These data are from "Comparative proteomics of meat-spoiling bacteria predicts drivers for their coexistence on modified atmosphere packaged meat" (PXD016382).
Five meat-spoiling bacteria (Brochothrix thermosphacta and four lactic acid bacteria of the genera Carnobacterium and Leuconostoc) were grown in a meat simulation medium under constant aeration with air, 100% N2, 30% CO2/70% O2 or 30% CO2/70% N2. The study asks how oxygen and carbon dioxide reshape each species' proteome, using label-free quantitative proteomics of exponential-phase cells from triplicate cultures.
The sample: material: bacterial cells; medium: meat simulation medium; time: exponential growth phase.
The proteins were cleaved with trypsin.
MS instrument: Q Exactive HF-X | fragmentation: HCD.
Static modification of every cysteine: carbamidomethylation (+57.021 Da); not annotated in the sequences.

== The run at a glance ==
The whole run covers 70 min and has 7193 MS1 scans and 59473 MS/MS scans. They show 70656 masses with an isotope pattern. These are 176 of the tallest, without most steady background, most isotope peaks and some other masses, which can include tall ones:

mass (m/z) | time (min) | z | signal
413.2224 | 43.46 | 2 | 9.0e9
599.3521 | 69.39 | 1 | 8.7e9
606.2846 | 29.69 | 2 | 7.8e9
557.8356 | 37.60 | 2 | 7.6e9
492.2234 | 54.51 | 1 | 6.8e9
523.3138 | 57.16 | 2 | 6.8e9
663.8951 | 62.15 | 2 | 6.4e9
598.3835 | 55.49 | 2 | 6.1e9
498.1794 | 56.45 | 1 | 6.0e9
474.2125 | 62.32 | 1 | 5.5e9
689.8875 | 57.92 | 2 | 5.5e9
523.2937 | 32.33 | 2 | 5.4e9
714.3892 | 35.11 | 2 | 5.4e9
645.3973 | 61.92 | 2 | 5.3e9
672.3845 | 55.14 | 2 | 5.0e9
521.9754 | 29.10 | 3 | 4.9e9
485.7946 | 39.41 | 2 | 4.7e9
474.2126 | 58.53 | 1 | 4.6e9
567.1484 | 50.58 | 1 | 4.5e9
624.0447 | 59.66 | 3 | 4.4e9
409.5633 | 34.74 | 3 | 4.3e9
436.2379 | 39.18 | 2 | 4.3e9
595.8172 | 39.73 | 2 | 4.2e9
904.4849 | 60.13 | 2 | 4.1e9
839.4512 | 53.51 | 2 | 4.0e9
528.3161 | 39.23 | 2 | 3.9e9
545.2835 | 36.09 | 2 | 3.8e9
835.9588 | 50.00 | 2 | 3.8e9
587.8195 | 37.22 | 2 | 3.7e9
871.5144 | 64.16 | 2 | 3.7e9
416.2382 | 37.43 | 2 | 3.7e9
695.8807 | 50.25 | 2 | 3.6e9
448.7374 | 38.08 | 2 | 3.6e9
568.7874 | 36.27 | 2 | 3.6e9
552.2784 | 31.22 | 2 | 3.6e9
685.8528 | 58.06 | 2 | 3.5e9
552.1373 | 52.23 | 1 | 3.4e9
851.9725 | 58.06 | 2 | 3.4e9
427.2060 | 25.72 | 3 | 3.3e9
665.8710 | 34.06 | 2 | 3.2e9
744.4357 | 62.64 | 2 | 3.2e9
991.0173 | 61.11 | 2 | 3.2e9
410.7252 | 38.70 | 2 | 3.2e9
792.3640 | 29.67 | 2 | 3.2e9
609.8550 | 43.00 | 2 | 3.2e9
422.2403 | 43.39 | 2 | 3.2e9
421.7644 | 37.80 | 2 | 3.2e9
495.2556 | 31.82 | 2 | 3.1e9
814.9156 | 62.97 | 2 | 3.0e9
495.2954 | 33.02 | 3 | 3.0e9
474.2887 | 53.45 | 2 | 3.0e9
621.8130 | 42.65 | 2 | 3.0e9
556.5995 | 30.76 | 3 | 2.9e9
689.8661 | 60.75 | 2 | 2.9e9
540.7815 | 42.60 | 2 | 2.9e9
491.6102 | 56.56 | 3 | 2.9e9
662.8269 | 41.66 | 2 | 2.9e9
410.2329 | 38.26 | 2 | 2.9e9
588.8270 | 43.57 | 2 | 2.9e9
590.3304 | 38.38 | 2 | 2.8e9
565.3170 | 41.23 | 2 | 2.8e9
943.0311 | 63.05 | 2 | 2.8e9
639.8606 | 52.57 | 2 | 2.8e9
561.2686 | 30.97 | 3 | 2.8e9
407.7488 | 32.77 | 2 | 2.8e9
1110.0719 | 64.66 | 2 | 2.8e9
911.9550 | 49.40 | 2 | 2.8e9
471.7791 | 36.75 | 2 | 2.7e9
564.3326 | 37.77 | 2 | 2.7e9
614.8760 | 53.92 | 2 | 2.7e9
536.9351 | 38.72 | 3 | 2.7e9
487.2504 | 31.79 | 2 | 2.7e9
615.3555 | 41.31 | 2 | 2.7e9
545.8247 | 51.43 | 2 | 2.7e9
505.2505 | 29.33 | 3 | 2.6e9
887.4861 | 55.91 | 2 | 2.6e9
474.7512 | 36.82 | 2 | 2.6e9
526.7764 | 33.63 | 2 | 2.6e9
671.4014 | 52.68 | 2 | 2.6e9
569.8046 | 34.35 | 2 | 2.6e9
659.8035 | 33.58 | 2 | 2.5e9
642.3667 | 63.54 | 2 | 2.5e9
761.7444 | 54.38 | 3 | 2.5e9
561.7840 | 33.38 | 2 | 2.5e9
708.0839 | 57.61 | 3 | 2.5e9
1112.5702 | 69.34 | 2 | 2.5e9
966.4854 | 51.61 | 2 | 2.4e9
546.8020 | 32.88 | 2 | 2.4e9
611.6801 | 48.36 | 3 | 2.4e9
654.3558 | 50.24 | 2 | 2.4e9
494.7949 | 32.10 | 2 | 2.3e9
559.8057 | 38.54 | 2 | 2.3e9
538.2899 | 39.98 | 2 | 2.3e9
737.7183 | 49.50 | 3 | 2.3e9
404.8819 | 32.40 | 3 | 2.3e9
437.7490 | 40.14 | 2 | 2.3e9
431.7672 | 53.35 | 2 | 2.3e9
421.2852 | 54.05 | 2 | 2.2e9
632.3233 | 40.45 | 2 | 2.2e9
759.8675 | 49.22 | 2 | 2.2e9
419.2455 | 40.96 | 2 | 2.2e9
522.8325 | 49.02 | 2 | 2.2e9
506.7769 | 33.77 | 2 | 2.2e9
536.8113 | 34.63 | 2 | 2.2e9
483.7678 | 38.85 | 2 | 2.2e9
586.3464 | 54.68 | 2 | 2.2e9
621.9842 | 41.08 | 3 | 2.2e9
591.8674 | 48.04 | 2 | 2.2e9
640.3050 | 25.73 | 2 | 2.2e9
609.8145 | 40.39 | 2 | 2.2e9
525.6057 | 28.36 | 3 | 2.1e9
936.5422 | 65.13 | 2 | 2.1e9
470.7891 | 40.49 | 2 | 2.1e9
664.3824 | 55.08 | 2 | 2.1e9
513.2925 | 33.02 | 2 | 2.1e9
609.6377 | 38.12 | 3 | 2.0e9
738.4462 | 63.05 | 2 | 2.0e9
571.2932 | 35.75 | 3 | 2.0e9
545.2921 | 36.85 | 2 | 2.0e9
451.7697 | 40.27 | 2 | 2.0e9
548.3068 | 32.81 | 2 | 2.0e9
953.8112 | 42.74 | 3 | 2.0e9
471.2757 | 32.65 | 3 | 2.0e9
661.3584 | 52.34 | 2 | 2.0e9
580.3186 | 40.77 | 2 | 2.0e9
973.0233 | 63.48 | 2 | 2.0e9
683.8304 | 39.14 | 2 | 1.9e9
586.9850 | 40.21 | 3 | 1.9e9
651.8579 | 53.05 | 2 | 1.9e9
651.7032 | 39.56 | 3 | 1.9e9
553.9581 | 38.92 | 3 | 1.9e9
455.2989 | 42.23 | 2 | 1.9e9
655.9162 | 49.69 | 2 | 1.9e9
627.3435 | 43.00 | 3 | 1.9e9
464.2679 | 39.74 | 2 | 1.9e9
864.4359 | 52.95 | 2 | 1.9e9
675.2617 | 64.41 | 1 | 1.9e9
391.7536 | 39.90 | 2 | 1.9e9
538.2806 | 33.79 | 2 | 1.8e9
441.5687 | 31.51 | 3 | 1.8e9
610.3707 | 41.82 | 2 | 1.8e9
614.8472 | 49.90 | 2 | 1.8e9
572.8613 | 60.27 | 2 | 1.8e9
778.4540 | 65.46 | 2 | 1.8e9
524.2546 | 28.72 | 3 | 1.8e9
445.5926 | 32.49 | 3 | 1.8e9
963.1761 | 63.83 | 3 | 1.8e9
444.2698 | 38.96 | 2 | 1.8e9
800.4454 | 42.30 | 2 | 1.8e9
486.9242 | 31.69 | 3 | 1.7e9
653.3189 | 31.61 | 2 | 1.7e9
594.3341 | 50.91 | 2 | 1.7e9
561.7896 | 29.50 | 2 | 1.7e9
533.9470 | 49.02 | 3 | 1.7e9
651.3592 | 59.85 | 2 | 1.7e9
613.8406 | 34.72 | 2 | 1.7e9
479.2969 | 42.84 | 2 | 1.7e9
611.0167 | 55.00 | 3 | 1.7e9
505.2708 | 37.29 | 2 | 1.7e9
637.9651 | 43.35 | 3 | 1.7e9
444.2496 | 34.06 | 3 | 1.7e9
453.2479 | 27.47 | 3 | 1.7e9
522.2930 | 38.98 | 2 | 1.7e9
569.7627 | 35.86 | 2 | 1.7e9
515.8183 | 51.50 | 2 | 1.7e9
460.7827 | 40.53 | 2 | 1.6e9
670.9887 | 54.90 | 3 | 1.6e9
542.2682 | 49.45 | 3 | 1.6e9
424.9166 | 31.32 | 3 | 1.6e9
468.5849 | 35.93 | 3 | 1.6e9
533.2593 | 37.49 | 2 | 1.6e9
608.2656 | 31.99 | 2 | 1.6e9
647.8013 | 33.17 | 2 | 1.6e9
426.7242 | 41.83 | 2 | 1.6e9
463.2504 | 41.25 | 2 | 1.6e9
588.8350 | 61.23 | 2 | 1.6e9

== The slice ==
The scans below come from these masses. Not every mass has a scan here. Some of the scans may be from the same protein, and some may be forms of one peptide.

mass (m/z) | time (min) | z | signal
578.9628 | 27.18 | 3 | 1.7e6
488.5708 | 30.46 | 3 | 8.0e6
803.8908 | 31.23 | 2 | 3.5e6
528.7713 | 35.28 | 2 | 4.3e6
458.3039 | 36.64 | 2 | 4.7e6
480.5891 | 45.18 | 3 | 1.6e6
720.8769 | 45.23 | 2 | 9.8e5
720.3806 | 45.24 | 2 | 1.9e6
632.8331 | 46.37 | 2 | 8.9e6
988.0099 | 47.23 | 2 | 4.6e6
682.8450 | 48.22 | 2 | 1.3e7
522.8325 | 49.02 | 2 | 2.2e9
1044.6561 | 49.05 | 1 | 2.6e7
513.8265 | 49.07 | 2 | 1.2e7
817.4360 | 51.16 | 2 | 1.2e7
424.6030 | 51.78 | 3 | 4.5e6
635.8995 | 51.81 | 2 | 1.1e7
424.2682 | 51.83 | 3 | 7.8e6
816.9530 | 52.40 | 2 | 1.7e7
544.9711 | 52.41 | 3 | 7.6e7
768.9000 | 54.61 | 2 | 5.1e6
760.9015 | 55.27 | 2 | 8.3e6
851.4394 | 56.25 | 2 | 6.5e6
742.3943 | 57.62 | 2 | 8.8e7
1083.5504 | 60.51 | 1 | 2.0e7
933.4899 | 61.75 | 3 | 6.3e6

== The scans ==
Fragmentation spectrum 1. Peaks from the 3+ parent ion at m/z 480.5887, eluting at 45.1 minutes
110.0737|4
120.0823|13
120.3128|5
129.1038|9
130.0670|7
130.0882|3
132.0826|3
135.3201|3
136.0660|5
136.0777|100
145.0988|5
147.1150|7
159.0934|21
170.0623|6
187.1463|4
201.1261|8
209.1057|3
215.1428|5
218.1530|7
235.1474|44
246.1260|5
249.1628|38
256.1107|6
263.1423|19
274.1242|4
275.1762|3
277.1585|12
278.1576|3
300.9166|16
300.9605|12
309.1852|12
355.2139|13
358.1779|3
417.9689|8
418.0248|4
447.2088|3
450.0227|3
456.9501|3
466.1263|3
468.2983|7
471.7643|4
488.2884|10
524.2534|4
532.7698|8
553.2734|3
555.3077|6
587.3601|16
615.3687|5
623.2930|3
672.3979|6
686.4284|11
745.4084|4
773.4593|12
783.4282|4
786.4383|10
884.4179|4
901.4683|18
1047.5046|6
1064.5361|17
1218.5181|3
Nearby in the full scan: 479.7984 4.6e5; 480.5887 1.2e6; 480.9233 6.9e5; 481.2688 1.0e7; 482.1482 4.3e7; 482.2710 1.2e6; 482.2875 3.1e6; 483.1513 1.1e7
Top candidate: VYIYDNGFLHAK
Probability correct: 0.99
Source protein: Cardiolipin synthase (cls, A0AAW8R9I4)
Fragment annotation:
immonium H: 110.0737
immonium F: 120.0823
y1-H2O: 129.1038
y1-NH3: 130.0882
immonium Y: 136.0777
y1: 147.1150
y2-NH3: 201.1261
internal-HA: 209.1057
y2: 218.1530
a2: 235.1474
internal-YI-CO: 249.1628
b2: 263.1423
internal-YI: 277.1585
y3: 355.2139
y4: 468.2983
y9-NH3++: 524.2534
y9++: 532.7698
y5: 615.3687
y6: 672.3979
y7: 786.4383
y8: 901.4683
y9-NH3: 1047.5046
y9: 1064.5361

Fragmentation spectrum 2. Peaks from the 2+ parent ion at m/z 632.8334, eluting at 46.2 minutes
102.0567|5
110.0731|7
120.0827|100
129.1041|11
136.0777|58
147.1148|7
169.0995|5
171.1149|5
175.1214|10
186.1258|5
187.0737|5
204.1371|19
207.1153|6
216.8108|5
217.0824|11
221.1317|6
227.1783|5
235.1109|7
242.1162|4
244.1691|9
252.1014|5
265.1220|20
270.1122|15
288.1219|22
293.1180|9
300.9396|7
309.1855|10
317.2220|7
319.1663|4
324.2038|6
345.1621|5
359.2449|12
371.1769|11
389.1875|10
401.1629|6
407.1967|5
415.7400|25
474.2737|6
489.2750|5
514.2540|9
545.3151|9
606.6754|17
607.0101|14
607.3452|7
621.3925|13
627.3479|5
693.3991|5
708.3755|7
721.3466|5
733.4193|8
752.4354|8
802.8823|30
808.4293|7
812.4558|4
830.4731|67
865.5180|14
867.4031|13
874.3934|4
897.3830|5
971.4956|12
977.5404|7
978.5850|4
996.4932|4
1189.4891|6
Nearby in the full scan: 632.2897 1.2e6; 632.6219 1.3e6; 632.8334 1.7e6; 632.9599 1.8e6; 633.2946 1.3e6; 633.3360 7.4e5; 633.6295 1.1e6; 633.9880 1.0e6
Top candidate: EGTFPTSDIIGK
Probability correct: 0.99
Source protein: Helix-turn-helix domain-containing protein (RAK27_00650, A0AAW9JKU5)
Fragment annotation:
a1: 102.0567
immonium F: 120.0827
y1-H2O: 129.1041
y1: 147.1148
y2-H2O: 186.1258
b2: 187.0737
y2: 204.1371
b3-H2O: 270.1122
b3: 288.1219
y3: 317.2220
y8++: 415.7400
y9++: 489.2750
internal-PTSDI: 514.2540
y7: 733.4193
y8-H2O: 812.4558
y8: 830.4731
y9: 977.5404
Probable second peptide in the scan: YEYFRADEDYADIAR (3+), giving y1 175.1214, b2 293.1180, y3 359.2449, y4 474.2737, y5 545.3151, y6 708.3755, b9 1189.4891

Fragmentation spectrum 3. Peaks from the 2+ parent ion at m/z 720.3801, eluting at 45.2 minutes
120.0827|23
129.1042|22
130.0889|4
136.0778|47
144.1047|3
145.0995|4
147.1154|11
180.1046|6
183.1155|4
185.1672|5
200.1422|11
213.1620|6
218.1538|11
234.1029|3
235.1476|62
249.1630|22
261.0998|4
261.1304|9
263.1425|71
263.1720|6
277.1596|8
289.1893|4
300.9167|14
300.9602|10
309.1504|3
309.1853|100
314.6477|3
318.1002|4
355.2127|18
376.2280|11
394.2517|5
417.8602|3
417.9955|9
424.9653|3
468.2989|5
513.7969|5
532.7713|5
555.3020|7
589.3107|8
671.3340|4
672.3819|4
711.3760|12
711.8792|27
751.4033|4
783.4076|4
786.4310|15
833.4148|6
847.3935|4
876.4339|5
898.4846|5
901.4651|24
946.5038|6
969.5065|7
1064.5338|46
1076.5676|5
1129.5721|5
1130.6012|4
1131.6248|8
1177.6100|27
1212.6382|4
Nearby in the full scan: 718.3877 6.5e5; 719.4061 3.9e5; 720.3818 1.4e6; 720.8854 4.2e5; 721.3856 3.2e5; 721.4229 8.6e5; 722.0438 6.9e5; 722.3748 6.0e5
Same neutral mass as scan 1, in a different charge state and at about the same time. The peaks in common include that scan's y2, y3, y4, y6, y7, y8, y9 and y9++.
Top candidate: VYIYDNGFLHAK
Probability correct: 0.99
Source protein: Cardiolipin synthase (cls, A0AAW8R9I4)
Fragment annotation:
immonium F: 120.0827
y1-H2O: 129.1042
y1-NH3: 130.0889
immonium Y: 136.0778
y1: 147.1154
y2-H2O: 200.1422
y2: 218.1538
a2: 235.1476
internal-YI-CO: 249.1630
b2: 263.1425
internal-YI: 277.1596
y3: 355.2127
b3: 376.2280
y4: 468.2989
y9++: 532.7713
y10++: 589.3107
y6: 672.3819
prec-H2O++: 711.3760
prec-NH3++: 711.8792
y7: 786.4310
y8: 901.4651
y9: 1064.5338
y10: 1177.6100

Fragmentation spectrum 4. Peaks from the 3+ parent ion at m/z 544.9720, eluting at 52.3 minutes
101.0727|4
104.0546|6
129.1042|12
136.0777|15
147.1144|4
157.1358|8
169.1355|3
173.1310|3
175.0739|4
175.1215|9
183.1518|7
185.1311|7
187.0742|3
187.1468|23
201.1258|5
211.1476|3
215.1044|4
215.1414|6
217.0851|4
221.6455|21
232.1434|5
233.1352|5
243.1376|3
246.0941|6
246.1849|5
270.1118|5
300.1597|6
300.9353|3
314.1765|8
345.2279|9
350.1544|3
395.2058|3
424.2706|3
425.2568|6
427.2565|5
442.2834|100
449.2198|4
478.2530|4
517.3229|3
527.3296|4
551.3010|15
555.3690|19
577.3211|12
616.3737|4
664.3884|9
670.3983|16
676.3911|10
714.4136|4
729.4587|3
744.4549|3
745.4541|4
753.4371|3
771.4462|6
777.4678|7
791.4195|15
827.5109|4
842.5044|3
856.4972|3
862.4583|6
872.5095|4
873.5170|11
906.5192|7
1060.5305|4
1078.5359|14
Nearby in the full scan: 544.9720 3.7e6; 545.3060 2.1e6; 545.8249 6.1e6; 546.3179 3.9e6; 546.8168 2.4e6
Top candidate: KWYVVDATDIPLGR
Probability correct: 0.99
Source protein: Large ribosomal subunit protein uL13 (rplM, A0A2R7ZU51)
Fragment annotation:
immonium Y: 136.0777
y1: 175.1215
internal-IP-CO: 183.1518
internal-DA: 187.0742
internal-IP: 211.1476
internal-VD: 215.1044
internal-TD: 217.0851
y4++: 221.6455
y2: 232.1434
y3: 345.2279
internal-WY: 350.1544
y4-H2O: 424.2706
y4-NH3: 425.2568
y4: 442.2834
b3: 478.2530
y5: 555.3690
b4: 577.3211
y6: 670.3983
b5: 676.3911
y7-H2O: 753.4371
y7: 771.4462
b6: 791.4195
b7: 862.4583
b9-H2O: 1060.5305
b9: 1078.5359
Probable second peptide in the scan: ALELIGVGYR (2+), giving b2 185.1311, b3 314.1765, y5 551.3010, y6 664.3884, y7 777.4678, y8 906.5192

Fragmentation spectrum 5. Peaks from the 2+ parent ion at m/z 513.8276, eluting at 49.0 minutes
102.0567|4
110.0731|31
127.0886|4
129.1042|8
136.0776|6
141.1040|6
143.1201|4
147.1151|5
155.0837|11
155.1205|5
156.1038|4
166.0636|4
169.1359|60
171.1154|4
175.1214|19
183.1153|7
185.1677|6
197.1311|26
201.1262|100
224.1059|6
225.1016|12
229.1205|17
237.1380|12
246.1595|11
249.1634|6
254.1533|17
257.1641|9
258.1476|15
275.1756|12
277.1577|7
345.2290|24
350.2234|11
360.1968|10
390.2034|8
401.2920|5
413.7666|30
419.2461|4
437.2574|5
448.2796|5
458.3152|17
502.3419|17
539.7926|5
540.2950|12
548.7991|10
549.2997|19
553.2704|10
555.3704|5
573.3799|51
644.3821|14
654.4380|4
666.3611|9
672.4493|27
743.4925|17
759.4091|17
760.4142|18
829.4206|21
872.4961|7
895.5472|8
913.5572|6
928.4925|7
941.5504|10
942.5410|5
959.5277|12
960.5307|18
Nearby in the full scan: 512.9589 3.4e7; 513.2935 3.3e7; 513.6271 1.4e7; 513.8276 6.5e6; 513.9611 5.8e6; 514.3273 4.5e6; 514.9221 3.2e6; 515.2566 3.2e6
Top candidate: LST(-18.01)AVATILR
Probability correct: 0.85
Competing matches: anything else 0.15
Source protein: Large ribosomal subunit protein uL13 (rplM, A0A2R7ZU51)
Fragment annotation:
y1: 175.1214
b2-H2O: 183.1153
b2: 201.1262
internal-T(-18.01)AV: 254.1533
y3: 401.2920
y8++: 413.7666
y9-H2O++: 448.2796
y4: 502.3419
y5-H2O: 555.3704
y5: 573.3799
y6-H2O: 654.4380
y6: 672.4493
y7: 743.4925
y9-H2O: 895.5472
y9: 913.5572

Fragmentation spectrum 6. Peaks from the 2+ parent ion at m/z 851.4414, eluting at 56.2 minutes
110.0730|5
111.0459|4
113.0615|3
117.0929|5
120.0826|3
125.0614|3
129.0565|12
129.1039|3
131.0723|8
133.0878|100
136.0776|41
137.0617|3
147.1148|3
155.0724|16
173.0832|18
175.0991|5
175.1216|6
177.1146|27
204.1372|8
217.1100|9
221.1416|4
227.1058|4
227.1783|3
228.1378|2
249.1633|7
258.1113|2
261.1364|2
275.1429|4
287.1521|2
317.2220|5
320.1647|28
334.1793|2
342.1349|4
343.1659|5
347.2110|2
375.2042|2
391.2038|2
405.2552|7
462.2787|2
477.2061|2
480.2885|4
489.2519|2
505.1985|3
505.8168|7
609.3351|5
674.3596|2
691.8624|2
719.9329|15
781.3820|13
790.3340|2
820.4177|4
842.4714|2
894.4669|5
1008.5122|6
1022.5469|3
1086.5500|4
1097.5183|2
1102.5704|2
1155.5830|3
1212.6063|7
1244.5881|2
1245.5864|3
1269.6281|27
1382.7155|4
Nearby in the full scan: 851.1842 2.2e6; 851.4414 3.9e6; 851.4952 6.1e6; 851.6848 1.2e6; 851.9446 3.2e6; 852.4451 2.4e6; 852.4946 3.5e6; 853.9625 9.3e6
Top candidate: VGYIGGFNIGDEYLGK
Probability correct: 0.99
Source protein: Cardiolipin synthase (cls, A0AAW8R9I4)
Fragment annotation:
immonium F: 120.0826
a2: 129.1039
immonium Y: 136.0776
y1: 147.1148
y2: 204.1372
internal-IGG: 228.1378
y3: 317.2220
b3: 320.1647
internal-GYI: 334.1793
internal-GYIG: 391.2038
y4-H2O: 462.2787
y4: 480.2885
y5: 609.3351
y13++: 691.8624
y7: 781.3820
y8: 894.4669
y9: 1008.5122
y10: 1155.5830
y11: 1212.6063
y12: 1269.6281
y13: 1382.7155

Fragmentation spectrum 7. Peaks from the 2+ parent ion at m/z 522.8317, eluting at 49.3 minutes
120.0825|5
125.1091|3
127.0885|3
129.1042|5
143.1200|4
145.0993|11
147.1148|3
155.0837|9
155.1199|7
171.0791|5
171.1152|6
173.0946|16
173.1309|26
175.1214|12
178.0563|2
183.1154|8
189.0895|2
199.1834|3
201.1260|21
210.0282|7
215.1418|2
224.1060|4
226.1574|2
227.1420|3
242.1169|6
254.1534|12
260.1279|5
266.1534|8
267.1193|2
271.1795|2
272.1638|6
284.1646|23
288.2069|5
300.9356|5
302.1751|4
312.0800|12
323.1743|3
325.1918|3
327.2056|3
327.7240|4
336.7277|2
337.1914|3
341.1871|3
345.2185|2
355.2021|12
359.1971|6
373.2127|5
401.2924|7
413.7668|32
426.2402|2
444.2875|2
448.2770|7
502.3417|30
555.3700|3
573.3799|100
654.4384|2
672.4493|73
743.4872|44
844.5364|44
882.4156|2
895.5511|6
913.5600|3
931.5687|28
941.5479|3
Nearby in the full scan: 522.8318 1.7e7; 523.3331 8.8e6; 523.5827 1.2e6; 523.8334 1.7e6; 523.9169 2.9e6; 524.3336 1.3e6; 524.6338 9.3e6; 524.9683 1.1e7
Against scan 5, this peptide measures about 18.01 Da heavier. The peaks in common include that scan's b2, y1, y3, y4, y5, y6 and y7. Shifted by that mass: that scan's y9 to 931.5687.
Top candidate: LSTAVATILR
Probability correct: 0.99
Source protein: Large ribosomal subunit protein uL13 (rplM, A0A2R7ZU51)
Fragment annotation:
internal-AV-CO: 143.1200
internal-TA-CO: 145.0993
internal-TA-H2O: 155.0837
internal-ST-H2O: 171.0791
internal-AV: 171.1152
internal-TA: 173.0946
a2: 173.1309
y1: 175.1214
b2-H2O: 183.1154
internal-ST: 189.0895
b2: 201.1260
internal-TI: 215.1418
internal-STA-H2O: 242.1169
internal-TAV-H2O: 254.1534
internal-STA: 260.1279
y2-NH3: 271.1795
internal-TAV: 272.1638
b3-H2O: 284.1646
y2: 288.2069
b3: 302.1751
y6-H2O++: 327.7240
y6++: 336.7277
a4: 345.2185
b4-H2O: 355.2021
internal-STAV: 359.1971
b4: 373.2127
y3: 401.2924
y8-H2O++: 413.7668
y4: 502.3417
y5-H2O: 555.3700
y5: 573.3799
y6-H2O: 654.4384
y6: 672.4493
y7: 743.4872
y8: 844.5364
y9-H2O: 913.5600
y9: 931.5687

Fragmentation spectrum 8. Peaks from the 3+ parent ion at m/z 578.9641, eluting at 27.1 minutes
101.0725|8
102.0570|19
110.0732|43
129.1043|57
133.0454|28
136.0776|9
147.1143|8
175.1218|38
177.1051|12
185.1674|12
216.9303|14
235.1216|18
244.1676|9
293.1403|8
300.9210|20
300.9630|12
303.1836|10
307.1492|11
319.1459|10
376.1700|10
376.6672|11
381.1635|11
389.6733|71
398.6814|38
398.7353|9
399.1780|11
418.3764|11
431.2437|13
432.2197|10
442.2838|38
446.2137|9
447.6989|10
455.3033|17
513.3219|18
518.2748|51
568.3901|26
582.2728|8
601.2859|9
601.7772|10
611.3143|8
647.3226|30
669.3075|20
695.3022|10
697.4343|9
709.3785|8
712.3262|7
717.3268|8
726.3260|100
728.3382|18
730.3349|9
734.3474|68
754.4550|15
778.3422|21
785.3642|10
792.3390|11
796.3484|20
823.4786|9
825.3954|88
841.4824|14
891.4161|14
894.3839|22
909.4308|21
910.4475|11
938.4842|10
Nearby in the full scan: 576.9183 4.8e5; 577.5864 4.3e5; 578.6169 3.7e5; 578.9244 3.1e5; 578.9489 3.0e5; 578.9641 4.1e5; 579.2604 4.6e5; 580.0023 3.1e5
Top candidate: KQVVLEGSCSESQQR
Probability correct: 0.90
Source protein: ATP-dependent DNA helicase RecQ (CKN69_10480, A0A7Z8CYA5)
Fragment annotation:
immonium Q: 101.0725
immonium E: 102.0570
immonium C(cam): 133.0454
y1: 175.1218
y2: 303.1836
y3: 431.2437
y7++: 447.6989
b4: 455.3033
y4: 518.2748
b5: 568.3901
y5: 647.3226
b6: 697.4343
y6-NH3: 717.3268
y6: 734.3474
b7: 754.4550
b8-H2O: 823.4786
b8: 841.4824
y7: 894.3839

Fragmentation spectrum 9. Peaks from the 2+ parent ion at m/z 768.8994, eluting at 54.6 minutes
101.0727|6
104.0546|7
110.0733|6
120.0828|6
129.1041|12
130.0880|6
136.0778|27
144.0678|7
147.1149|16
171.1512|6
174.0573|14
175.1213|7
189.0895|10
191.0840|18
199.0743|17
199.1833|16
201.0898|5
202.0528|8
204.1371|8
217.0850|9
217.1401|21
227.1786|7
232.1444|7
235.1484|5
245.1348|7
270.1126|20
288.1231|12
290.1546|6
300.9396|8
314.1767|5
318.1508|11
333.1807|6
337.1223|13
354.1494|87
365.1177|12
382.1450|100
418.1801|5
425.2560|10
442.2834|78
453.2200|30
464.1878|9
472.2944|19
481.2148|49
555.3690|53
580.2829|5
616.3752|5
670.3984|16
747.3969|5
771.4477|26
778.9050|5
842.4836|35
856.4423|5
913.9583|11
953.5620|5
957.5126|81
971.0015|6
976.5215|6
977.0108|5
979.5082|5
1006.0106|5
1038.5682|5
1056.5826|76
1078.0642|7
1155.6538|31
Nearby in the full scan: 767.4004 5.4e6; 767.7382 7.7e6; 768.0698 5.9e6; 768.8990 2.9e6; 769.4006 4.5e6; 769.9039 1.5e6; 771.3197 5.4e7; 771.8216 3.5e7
Compared with scan 4, the neutral mass is about 96.11 Da lighter. The peaks in common include that scan's y1, y2, y4, y5, y6 and y7. Shifted by that mass: that scan's b3 to 382.1450 (b2 here), b4 to 481.2148 (b3 here), b5 to 580.2829 (b4 here).
Top candidate: W(+31.99)YVVDATDIPLGR
Probability correct: 0.90
Source protein: Large ribosomal subunit protein uL13 (rplM, A0A2R7ZU51)
Fragment annotation:
immonium Y: 136.0778
y1: 175.1213
internal-TD-CO: 189.0895
a1: 191.0840
internal-TD-H2O: 199.0743
internal-TD: 217.0850
y2: 232.1444
internal-DAT-H2O: 270.1126
internal-DAT: 288.1231
internal-VVD: 314.1767
a2: 354.1494
b2: 382.1450
y4-NH3: 425.2560
y4: 442.2834
a3: 453.2200
b3: 481.2148
y5: 555.3690
b4: 580.2829
y6: 670.3984
y7: 771.4477
y8: 842.4836
y9: 957.5126
y10-H2O: 1038.5682
y10: 1056.5826
y11: 1155.6538

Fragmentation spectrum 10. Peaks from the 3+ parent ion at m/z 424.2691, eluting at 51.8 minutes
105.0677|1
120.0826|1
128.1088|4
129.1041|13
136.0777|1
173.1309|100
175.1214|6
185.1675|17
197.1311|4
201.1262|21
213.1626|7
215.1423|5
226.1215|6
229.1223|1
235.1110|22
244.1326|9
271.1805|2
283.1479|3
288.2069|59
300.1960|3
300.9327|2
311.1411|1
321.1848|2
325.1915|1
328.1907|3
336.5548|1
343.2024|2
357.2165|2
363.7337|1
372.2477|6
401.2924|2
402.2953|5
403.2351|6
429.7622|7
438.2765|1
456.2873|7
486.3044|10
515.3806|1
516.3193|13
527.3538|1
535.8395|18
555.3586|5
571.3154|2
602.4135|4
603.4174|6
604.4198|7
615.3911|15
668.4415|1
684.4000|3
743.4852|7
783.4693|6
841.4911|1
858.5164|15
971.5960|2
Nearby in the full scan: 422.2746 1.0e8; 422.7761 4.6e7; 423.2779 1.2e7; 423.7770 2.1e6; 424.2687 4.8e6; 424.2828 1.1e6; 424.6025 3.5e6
Top candidate: SIVLDKVIDLR
Probability correct: 0.99
Source protein: Helix-turn-helix domain-containing protein (RAK27_00650, A0AAW9JKU5)
Fragment annotation:
a2: 173.1309
y1: 175.1214
internal-IV-CO: 185.1675
b2: 201.1262
internal-IV: 213.1626
internal-LD: 229.1223
internal-DK: 244.1326
y2-NH3: 271.1805
y2: 288.2069
b3: 300.1960
internal-VLD: 328.1907
internal-DKV: 343.2024
internal-LDK: 357.2165
y6-NH3++: 363.7337
y6++: 372.2477
y3: 403.2351
y7++: 429.7622
internal-VLDK: 456.2873
y8++: 486.3044
y4: 516.3193
y9++: 535.8395
y5: 615.3911
y6: 743.4852
y7-NH3: 841.4911
y7: 858.5164
y8: 971.5960

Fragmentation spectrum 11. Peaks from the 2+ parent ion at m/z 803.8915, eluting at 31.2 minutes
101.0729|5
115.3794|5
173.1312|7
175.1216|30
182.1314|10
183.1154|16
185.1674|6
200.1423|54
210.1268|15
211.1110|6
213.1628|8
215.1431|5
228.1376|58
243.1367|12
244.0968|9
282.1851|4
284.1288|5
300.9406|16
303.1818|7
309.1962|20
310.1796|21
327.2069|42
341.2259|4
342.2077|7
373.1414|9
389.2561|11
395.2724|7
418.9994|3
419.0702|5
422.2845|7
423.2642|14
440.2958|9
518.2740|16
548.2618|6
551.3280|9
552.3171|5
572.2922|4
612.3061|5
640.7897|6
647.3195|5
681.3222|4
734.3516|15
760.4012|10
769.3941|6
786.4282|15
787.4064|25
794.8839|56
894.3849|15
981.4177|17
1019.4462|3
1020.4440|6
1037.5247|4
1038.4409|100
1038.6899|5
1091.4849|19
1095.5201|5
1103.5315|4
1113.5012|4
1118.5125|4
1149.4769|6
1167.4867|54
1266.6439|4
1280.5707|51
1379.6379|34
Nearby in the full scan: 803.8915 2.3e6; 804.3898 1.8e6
Against scan 8, this peptide measures about 128.10 Da lighter. The peaks in common include scan 8's y1, y2, y4, y5, y6 and y7. Shifted by that mass: scan 8's b4 to 327.2069 (b3 here), b5 to 440.2958 (b4 here).
Top candidate: QVVLEGSCSESQQR
Probability correct: 0.99
Source protein: ATP-dependent DNA helicase RecQ (CKN69_10480, A0A7Z8CYA5)
Fragment annotation:
a1: 101.0729
y1: 175.1216
internal-VL-CO: 185.1674
a2: 200.1423
b2-H2O: 210.1268
b2-NH3: 211.1110
internal-VL: 213.1628
internal-LE-CO: 215.1431
b2: 228.1376
internal-LE: 243.1367
y2: 303.1818
b3-H2O: 309.1962
b3-NH3: 310.1796
b3: 327.2069
internal-VLE: 342.2077
b4-H2O: 422.2845
b4-NH3: 423.2642
b4: 440.2958
y4: 518.2740
b5-H2O: 551.3280
y11++: 640.7897
y5: 647.3195
y12-H2O++: 681.3222
y6: 734.3516
prec-H2O++: 794.8839
y7: 894.3849
y8: 981.4177
y9: 1038.4409
y10-H2O: 1149.4769
y10: 1167.4867
y11: 1280.5707
y12: 1379.6379

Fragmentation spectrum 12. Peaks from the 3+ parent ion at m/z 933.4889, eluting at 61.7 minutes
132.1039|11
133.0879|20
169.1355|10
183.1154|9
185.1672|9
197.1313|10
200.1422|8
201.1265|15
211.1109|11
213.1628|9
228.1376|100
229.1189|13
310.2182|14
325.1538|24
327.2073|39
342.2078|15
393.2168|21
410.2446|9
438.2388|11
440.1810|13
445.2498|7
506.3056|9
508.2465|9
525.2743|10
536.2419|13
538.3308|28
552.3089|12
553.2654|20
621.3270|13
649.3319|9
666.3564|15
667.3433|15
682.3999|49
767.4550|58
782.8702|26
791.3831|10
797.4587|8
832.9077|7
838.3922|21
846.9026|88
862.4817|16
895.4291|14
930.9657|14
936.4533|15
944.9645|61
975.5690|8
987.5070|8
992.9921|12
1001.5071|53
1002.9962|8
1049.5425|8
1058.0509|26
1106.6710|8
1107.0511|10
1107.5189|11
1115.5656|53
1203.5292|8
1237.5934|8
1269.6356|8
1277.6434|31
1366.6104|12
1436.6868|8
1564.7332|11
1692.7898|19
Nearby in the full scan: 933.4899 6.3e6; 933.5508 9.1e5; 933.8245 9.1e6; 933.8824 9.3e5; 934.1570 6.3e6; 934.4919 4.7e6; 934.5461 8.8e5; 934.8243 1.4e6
Top candidate: LNVYGGTEHEHQAQQPVLLDINN(-17.03)LI
Probability correct: 0.50
Competing matches: LNVYGGTEHEHQAQQPVLLDIN(-17.03)NLI 0.25; anything else 0.25
Source protein: Large ribosomal subunit protein uL13 (rplM, A0A2R7ZU51), if the peptide is right
Fragment annotation, assuming the first:
y1: 132.1039
internal-PV-CO: 169.1355
internal-VL-CO: 185.1672
internal-PV: 197.1313
a2: 200.1422
b2-NH3: 211.1109
internal-VL: 213.1628
b2: 228.1376
internal-PVL: 310.2182
internal-INN(-17.03): 325.1538
b3: 327.2073
y3: 342.2078
y4-H2O: 438.2388
internal-DINN(-17.03): 440.1810
internal-PVLLD: 538.3308
y5-NH3: 552.3089
y6-H2O: 666.3564
y6-NH3: 667.3433
b14++: 782.8702
y7: 797.4587
b15-NH3++: 838.3922
b15++: 846.9026
b16++: 895.4291
b17-NH3++: 936.4533
b17++: 944.9645
b18-NH3++: 992.9921
b18++: 1001.5071
b19-NH3++: 1049.5425
b19++: 1058.0509
y10: 1106.6710
b20-NH3++: 1107.0511
b20++: 1115.5656
b23++: 1277.6434
b13: 1436.6868
b14: 1564.7332
b15: 1692.7898

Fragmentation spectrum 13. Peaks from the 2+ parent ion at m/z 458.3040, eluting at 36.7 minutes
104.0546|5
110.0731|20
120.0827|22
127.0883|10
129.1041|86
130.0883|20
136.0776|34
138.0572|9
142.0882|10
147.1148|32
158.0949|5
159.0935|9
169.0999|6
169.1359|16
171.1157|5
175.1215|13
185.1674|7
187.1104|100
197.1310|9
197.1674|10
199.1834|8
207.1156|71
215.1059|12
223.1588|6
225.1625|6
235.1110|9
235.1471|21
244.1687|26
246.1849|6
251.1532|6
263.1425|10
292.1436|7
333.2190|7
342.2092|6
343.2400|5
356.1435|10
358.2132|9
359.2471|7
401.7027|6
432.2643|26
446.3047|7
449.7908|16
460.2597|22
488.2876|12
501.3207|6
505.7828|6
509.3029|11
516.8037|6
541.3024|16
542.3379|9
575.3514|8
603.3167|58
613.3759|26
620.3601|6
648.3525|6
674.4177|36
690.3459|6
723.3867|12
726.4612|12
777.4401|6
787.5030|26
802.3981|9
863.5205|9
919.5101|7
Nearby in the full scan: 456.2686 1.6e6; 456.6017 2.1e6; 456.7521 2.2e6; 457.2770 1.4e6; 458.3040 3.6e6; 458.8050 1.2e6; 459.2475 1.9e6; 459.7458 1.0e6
Top candidate: KLVELSVK
Probability correct: 0.99
Source protein: Large ribosomal subunit protein uL13 (rplM, A0A2R7ZU51)
Fragment annotation:
y1-H2O: 129.1041
y1-NH3: 130.0883
y1: 147.1148
b2-NH3: 225.1625
y2: 246.1849
y3: 333.2190
y4: 446.3047
prec-NH3++: 449.7908
y5: 575.3514
y6: 674.4177
y7: 787.5030

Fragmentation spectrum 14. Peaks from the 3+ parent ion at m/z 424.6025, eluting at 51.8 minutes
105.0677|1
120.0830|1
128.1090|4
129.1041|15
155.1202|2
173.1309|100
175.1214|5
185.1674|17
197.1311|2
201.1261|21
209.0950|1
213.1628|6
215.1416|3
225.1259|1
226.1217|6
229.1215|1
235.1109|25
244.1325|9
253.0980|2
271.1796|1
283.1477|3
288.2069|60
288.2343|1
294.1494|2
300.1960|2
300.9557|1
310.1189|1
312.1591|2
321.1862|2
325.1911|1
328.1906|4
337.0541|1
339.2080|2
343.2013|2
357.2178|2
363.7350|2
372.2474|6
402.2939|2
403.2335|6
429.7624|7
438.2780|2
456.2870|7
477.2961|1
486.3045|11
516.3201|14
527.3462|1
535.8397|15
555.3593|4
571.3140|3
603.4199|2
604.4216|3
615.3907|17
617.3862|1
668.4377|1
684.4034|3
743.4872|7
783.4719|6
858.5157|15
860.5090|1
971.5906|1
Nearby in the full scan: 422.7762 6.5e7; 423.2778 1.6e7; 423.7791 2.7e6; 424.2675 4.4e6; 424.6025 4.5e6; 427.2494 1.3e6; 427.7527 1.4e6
Top candidate: SIVLDKVIDLR at M+1
Probability correct: 0.99
Source protein: Helix-turn-helix domain-containing protein (RAK27_00650, A0AAW9JKU5)
Fragment annotation:
a2: 173.1309
y1: 175.1214
internal-IV-CO: 185.1674
b2: 201.1261
internal-IV: 213.1628
internal-LD: 229.1215
internal-DK: 244.1325
y2-NH3: 271.1796
y2: 288.2069
b3: 300.1960
internal-VLD: 328.1906
internal-DKV: 343.2013
internal-LDK: 357.2178
y6-NH3++: 363.7350
y6++: 372.2474
y3: 403.2335
y7++: 429.7624
internal-VLDK: 456.2870
y8-H2O++: 477.2961
y8++: 486.3045
y4: 516.3201
y9++: 535.8397
y5: 615.3907
y6: 743.4872
y7: 858.5157

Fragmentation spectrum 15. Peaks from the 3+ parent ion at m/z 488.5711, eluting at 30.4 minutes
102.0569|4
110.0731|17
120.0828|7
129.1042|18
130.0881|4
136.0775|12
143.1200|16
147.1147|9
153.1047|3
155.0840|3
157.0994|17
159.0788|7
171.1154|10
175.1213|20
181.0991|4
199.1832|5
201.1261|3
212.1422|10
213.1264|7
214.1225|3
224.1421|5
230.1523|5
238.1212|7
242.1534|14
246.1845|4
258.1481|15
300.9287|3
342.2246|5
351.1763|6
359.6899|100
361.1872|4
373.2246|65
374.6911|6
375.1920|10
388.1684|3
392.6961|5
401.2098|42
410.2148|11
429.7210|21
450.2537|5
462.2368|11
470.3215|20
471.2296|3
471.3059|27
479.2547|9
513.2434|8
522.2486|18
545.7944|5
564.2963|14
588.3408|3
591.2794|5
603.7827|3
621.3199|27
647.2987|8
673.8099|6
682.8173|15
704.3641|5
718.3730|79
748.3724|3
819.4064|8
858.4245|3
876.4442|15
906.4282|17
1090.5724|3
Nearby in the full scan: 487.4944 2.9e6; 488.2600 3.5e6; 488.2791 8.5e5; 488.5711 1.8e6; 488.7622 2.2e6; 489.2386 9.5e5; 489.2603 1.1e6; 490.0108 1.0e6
Top candidate: VASYHSDLETADR
Probability correct: 0.99
Source protein: ATP-dependent DNA helicase RecQ (CKN69_10480, A0A7Z8CYA5)
Fragment annotation:
immonium E: 102.0569
immonium H: 110.0731
immonium Y: 136.0775
a2: 143.1200
b2-H2O: 153.1047
b2: 171.1154
y1: 175.1213
y3++: 181.0991
a3: 230.1523
b3: 258.1481
y3: 361.1872
internal-SYH: 388.1684
y4: 462.2368
y9-H2O++: 513.2434
y9++: 522.2486
y5: 591.2794
y10++: 603.7827
y11++: 647.2987
y12-H2O++: 673.8099
y12++: 682.8173
y6: 704.3641
y8: 906.4282

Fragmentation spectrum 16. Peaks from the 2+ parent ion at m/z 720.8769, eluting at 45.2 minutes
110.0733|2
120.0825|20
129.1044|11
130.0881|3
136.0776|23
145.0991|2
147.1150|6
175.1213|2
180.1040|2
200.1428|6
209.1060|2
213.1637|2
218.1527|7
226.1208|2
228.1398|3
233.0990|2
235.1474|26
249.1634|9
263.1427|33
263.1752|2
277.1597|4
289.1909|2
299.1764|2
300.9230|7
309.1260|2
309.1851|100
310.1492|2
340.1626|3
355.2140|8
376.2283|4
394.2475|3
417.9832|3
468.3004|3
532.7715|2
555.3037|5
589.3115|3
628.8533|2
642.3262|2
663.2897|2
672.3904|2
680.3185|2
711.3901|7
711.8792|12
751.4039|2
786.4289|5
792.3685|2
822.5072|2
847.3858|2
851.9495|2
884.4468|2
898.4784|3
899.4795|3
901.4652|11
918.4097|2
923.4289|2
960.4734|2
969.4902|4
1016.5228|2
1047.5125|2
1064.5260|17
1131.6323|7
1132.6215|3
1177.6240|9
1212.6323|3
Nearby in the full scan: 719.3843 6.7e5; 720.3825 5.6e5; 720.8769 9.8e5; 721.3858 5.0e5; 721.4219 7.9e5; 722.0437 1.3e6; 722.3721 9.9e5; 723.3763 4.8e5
Top candidate: VYIYDNGFLHAK at M+1
Probability correct: 0.99
Source protein: Cardiolipin synthase (cls, A0AAW8R9I4)
Fragment annotation:
immonium H: 110.0733
immonium F: 120.0825
y1-H2O: 129.1044
y1-NH3: 130.0881
immonium Y: 136.0776
y1: 147.1150
y2-H2O: 200.1428
internal-HA: 209.1060
y2: 218.1527
a2: 235.1474
internal-YI-CO: 249.1634
b2: 263.1427
internal-YI: 277.1597
y3: 355.2140
b3: 376.2283
y4: 468.3004
y9++: 532.7715
y10++: 589.3115
y6: 672.3904
y7: 786.4289
y8-NH3: 884.4468
y8: 901.4652
y9-NH3: 1047.5125
y9: 1064.5260
y10: 1177.6240

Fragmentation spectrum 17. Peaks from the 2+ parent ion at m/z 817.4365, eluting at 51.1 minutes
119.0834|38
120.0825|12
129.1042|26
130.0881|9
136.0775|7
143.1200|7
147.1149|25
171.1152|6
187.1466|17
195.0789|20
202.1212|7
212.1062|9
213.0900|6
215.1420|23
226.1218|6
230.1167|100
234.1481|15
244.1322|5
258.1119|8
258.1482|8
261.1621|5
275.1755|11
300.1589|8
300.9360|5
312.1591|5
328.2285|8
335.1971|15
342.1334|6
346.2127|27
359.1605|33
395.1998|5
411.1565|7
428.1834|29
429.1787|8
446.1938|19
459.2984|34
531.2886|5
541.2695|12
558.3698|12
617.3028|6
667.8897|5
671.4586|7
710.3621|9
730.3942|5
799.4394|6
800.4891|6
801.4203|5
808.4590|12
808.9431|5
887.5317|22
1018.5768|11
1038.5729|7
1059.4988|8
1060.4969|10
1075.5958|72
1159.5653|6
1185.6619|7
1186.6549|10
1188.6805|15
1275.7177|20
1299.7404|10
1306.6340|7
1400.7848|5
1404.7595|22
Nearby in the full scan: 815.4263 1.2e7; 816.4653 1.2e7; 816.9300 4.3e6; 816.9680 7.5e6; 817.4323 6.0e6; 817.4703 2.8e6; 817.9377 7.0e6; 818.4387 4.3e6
Top candidate: TQESIGMSELVLAQK
Probability correct: 0.99
Source protein: Cardiolipin synthase (cls, A0AAW8R9I4)
Fragment annotation:
y1-H2O: 129.1042
y1-NH3: 130.0881
internal-IG-CO: 143.1200
y1: 147.1149
internal-IG: 171.1152
a2: 202.1212
b2-H2O: 212.1062
b2-NH3: 213.0900
b2: 230.1167
internal-QE: 258.1119
y2-NH3: 258.1482
y2: 275.1755
b3-NH3: 342.1334
y3: 346.2127
b3: 359.1605
b4-H2O: 428.1834
b4: 446.1938
y4: 459.2984
b5-H2O: 541.2695
y5: 558.3698
y6: 671.4586
y8: 887.5317
y9: 1018.5768
y10: 1075.5958
y11: 1188.6805
y12: 1275.7177
y13: 1404.7595

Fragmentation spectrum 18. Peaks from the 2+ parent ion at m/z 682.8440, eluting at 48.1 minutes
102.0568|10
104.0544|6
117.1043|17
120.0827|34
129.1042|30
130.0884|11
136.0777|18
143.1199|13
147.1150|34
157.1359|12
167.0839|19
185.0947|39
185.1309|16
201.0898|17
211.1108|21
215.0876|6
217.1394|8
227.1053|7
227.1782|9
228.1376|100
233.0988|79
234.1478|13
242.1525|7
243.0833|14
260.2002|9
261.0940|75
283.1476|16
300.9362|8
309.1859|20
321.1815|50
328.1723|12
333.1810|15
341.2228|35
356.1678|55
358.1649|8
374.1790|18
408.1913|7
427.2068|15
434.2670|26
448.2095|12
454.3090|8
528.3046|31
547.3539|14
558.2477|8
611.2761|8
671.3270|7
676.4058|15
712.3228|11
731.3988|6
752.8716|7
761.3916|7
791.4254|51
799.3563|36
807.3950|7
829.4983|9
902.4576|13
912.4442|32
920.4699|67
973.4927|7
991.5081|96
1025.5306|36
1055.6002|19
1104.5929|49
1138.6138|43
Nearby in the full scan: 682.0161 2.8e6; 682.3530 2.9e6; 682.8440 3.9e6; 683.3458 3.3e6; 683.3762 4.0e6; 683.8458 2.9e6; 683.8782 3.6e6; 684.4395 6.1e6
Top candidate: EMLAEDELLSSK
Probability correct: 0.99
Source protein: Cardiolipin synthase (cls, A0AAW8R9I4)
Fragment annotation:
a1: 102.0568
immonium M: 104.0544
y1-H2O: 129.1042
y1-NH3: 130.0884
y1: 147.1150
internal-LA-CO: 157.1359
internal-LA: 185.1309
internal-AE: 201.0898
internal-LL: 227.1782
a2: 233.0988
y2: 234.1478
b2-H2O: 243.0833
b2: 261.0940
y3: 321.1815
b3-H2O: 356.1678
internal-DEL: 358.1649
b3: 374.1790
b4-H2O: 427.2068
y4: 434.2670
y5: 547.3539
y7: 791.4254
y8-H2O: 902.4576
y8: 920.4699
y9-H2O: 973.4927
y9: 991.5081
y10: 1104.5929

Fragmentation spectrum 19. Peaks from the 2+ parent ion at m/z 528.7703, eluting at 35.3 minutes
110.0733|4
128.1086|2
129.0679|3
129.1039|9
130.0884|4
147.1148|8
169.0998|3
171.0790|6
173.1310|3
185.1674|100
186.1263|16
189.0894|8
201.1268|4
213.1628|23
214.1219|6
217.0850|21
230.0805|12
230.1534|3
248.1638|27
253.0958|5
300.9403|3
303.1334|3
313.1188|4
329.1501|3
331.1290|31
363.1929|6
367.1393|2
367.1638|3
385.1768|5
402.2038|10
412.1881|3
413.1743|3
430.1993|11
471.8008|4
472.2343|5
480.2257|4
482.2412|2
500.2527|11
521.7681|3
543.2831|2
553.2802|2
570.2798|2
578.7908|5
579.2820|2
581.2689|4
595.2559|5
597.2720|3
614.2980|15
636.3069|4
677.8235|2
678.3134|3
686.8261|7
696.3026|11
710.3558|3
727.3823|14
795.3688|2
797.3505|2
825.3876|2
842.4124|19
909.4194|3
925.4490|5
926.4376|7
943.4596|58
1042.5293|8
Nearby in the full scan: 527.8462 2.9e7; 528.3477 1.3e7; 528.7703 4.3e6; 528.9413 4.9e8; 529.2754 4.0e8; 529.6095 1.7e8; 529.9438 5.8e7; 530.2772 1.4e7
Top candidate: not identified

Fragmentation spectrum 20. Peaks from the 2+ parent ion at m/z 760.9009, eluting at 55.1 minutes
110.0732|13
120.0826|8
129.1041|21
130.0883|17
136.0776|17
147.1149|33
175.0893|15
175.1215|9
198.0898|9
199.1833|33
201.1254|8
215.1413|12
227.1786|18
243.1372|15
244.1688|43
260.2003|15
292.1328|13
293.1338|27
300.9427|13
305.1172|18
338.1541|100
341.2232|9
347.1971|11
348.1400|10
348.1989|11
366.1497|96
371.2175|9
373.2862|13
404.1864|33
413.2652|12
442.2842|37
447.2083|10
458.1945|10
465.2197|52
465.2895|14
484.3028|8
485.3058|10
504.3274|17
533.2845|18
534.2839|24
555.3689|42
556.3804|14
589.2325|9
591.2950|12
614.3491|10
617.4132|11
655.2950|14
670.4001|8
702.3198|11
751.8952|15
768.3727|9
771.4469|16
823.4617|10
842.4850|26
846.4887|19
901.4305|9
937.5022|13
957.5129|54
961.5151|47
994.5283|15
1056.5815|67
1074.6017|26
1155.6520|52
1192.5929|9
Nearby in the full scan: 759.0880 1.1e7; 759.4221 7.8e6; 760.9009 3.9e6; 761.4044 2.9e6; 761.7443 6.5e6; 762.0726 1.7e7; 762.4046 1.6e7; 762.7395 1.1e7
Against scan 9, the neutral mass is about 16.00 Da lighter. Shared peaks include scan 9's y4, y5, y6, y7, y8, y9, y10 and y11. Moved by the same mass: scan 9's b2 to 366.1497, b3 to 465.2197.
Top candidate: W(+15.99)YVVDATDIPLGR
Probability correct: 0.75
Competing matches: anything else 0.25
Source protein: Large ribosomal subunit protein uL13 (rplM, A0A2R7ZU51), if the peptide is right
Fragment annotation:
immonium Y: 136.0776
a1: 175.0893
y1: 175.1215
a2: 338.1541
b2-H2O: 348.1400
b2: 366.1497
y4: 442.2842
b3-H2O: 447.2083
b3: 465.2197
y5: 555.3689
y6: 670.4001
prec-H2O++: 751.8952
y7: 771.4469
y8: 842.4850
y9: 957.5129
y10: 1056.5815
y11: 1155.6520

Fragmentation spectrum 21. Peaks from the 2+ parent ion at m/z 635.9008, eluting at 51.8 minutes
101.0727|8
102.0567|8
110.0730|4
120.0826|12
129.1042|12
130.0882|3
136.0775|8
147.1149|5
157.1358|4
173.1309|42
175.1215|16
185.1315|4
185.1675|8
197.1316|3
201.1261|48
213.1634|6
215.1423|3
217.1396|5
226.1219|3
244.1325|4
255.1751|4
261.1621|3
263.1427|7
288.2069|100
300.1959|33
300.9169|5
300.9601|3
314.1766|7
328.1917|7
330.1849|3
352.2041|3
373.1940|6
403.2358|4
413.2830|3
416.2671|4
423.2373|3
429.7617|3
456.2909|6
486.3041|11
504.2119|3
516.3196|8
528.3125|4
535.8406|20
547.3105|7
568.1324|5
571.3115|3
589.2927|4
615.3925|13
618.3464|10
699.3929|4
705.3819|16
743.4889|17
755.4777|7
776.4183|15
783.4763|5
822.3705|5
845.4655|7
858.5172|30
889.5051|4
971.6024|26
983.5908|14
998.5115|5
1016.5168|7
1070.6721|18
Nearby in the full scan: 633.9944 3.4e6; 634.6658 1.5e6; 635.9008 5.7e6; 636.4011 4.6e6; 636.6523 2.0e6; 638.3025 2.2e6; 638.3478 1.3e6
The same neutral mass as scan 10, in a different charge state and at about the same time. Recurring here: that scan's y4, y5, y6, y7, y7++, y8, y8++ and y9++.
Top candidate: SIVLDKVIDLR
Probability correct: 0.99
Source protein: Helix-turn-helix domain-containing protein (RAK27_00650, A0AAW9JKU5)
Fragment annotation:
a2: 173.1309
y1: 175.1215
internal-IV-CO: 185.1675
b2: 201.1261
internal-IV: 213.1634
internal-DK: 244.1325
y2: 288.2069
b3: 300.1959
internal-VLD: 328.1917
y3: 403.2358
b4: 413.2830
y7++: 429.7617
internal-VLDK: 456.2909
y8++: 486.3041
y4: 516.3196
b5: 528.3125
y9++: 535.8406
y5: 615.3925
y6: 743.4889
b7: 755.4777
y7: 858.5172
y8: 971.6024
b9: 983.5908
y9: 1070.6721
Probable second peptide in the scan: LTHLAYSTEIASAMLQR (3+), giving b2 215.1423, b3 352.2041, y3 416.2671, y4 547.3105, y5 618.3464, b6 699.3929, y6 705.3819, y7 776.4183, y8 889.5051, b9 1016.5168

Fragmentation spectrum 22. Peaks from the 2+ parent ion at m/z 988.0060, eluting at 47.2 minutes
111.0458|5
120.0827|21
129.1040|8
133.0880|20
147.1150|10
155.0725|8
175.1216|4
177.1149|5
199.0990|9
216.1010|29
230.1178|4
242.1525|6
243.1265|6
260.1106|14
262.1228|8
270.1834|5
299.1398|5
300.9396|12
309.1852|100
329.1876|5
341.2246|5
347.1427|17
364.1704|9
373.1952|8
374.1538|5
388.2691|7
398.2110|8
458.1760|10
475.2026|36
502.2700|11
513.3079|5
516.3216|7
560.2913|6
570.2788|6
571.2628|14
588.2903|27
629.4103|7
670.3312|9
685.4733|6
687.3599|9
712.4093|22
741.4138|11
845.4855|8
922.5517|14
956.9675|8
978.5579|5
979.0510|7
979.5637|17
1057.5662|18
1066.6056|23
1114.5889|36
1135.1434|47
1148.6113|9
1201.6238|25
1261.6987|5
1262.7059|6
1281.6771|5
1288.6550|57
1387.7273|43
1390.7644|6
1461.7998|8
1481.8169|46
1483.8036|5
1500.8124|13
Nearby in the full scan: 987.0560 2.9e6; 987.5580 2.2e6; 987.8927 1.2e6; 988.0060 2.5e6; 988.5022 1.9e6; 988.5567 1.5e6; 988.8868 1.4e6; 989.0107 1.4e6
Top candidate: TNMQIVSSGPDSELQQIK
Probability correct: 0.99
Source protein: Cardiolipin synthase (cls, A0AAW8R9I4)
Fragment annotation:
y1-H2O: 129.1040
y1: 147.1150
b2: 216.1010
internal-QI: 242.1525
internal-MQ: 260.1106
internal-QIV: 341.2246
b3: 347.1427
internal-MQI: 373.1952
internal-NMQ: 374.1538
b4-NH3: 458.1760
b4: 475.2026
y4: 516.3216
a5: 560.2913
b5-H2O: 570.2788
b5-NH3: 571.2628
b5: 588.2903
y5: 629.4103
b6-NH3: 670.3312
b6: 687.3599
y7: 845.4855
y9: 1057.5662
y10: 1114.5889
y11: 1201.6238
y12: 1288.6550
y13: 1387.7273
y14: 1500.8124

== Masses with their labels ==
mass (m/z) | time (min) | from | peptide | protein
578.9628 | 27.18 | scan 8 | KQVVLEGSCSESQQR | ATP-dependent DNA helicase RecQ (A0A7Z8CYA5)
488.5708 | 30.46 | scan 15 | VASYHSDLETADR | ATP-dependent DNA helicase RecQ (A0A7Z8CYA5)
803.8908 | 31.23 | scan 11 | QVVLEGSCSESQQR | ATP-dependent DNA helicase RecQ (A0A7Z8CYA5)
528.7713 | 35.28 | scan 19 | not assigned | -
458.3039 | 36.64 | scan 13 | KLVELSVK | rplM
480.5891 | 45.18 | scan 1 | VYIYDNGFLHAK | cls
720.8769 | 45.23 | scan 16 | VYIYDNGFLHAK at M+1 | cls
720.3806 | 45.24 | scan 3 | VYIYDNGFLHAK | cls
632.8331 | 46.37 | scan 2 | EGTFPTSDIIGK | Helix-turn-helix domain-containing protein (A0AAW9JKU5)
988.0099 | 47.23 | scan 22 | TNMQIVSSGPDSELQQIK | cls
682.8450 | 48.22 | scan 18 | EMLAEDELLSSK | cls
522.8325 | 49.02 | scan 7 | LSTAVATILR | rplM
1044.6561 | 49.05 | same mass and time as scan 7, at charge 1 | LSTAVATILR | rplM
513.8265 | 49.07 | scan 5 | LST(-18.01)AVATILR | rplM
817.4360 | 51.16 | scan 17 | TQESIGMSELVLAQK | cls
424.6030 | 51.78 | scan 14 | SIVLDKVIDLR at M+1 | Helix-turn-helix domain-containing protein (A0AAW9JKU5)
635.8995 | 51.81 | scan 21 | SIVLDKVIDLR | Helix-turn-helix domain-containing protein (A0AAW9JKU5)
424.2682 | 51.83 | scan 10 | SIVLDKVIDLR | Helix-turn-helix domain-containing protein (A0AAW9JKU5)
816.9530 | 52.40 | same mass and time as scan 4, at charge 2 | KWYVVDATDIPLGR | rplM
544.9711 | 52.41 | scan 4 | KWYVVDATDIPLGR | rplM
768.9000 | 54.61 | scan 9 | W(+31.99)YVVDATDIPLGR | rplM
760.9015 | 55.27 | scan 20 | W(+15.99)YVVDATDIPLGR (uncertain) | rplM, if the peptide is right
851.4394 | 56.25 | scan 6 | VGYIGGFNIGDEYLGK | cls
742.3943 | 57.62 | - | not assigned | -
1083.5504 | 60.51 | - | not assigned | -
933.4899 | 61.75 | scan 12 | LNVYGGTEHEHQAQQPVLLDINN(-17.03)LI (uncertain) | rplM, if the peptide is right

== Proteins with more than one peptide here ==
- Scans 1, 3, 6, 16, 17, 18 and 22: 5 peptides of Cardiolipin synthase (cls, A0AAW8R9I4). These scans cover residues 68-94, 232-247, 302-319 and 391-402 of its 482 residues.
- Scans 2, 10, 14 and 21: 2 peptides of Helix-turn-helix domain-containing protein (RAK27_00650, A0AAW9JKU5). These scans cover residues 43-54 and 92-102 of its 171 residues.
- Scans 4, 5, 7, 9 and 13: 4 peptides of Large ribosomal subunit protein uL13 (rplM, A0A2R7ZU51). These scans cover residues 15-38 and 100-107 of its 147 residues. Scans 12 and 20 may belong here too.
- Scans 8, 11 and 15: 3 peptides of ATP-dependent DNA helicase RecQ (CKN69_10480, A0A7Z8CYA5). These scans cover residues 259-271 and 364-378 of its 486 residues.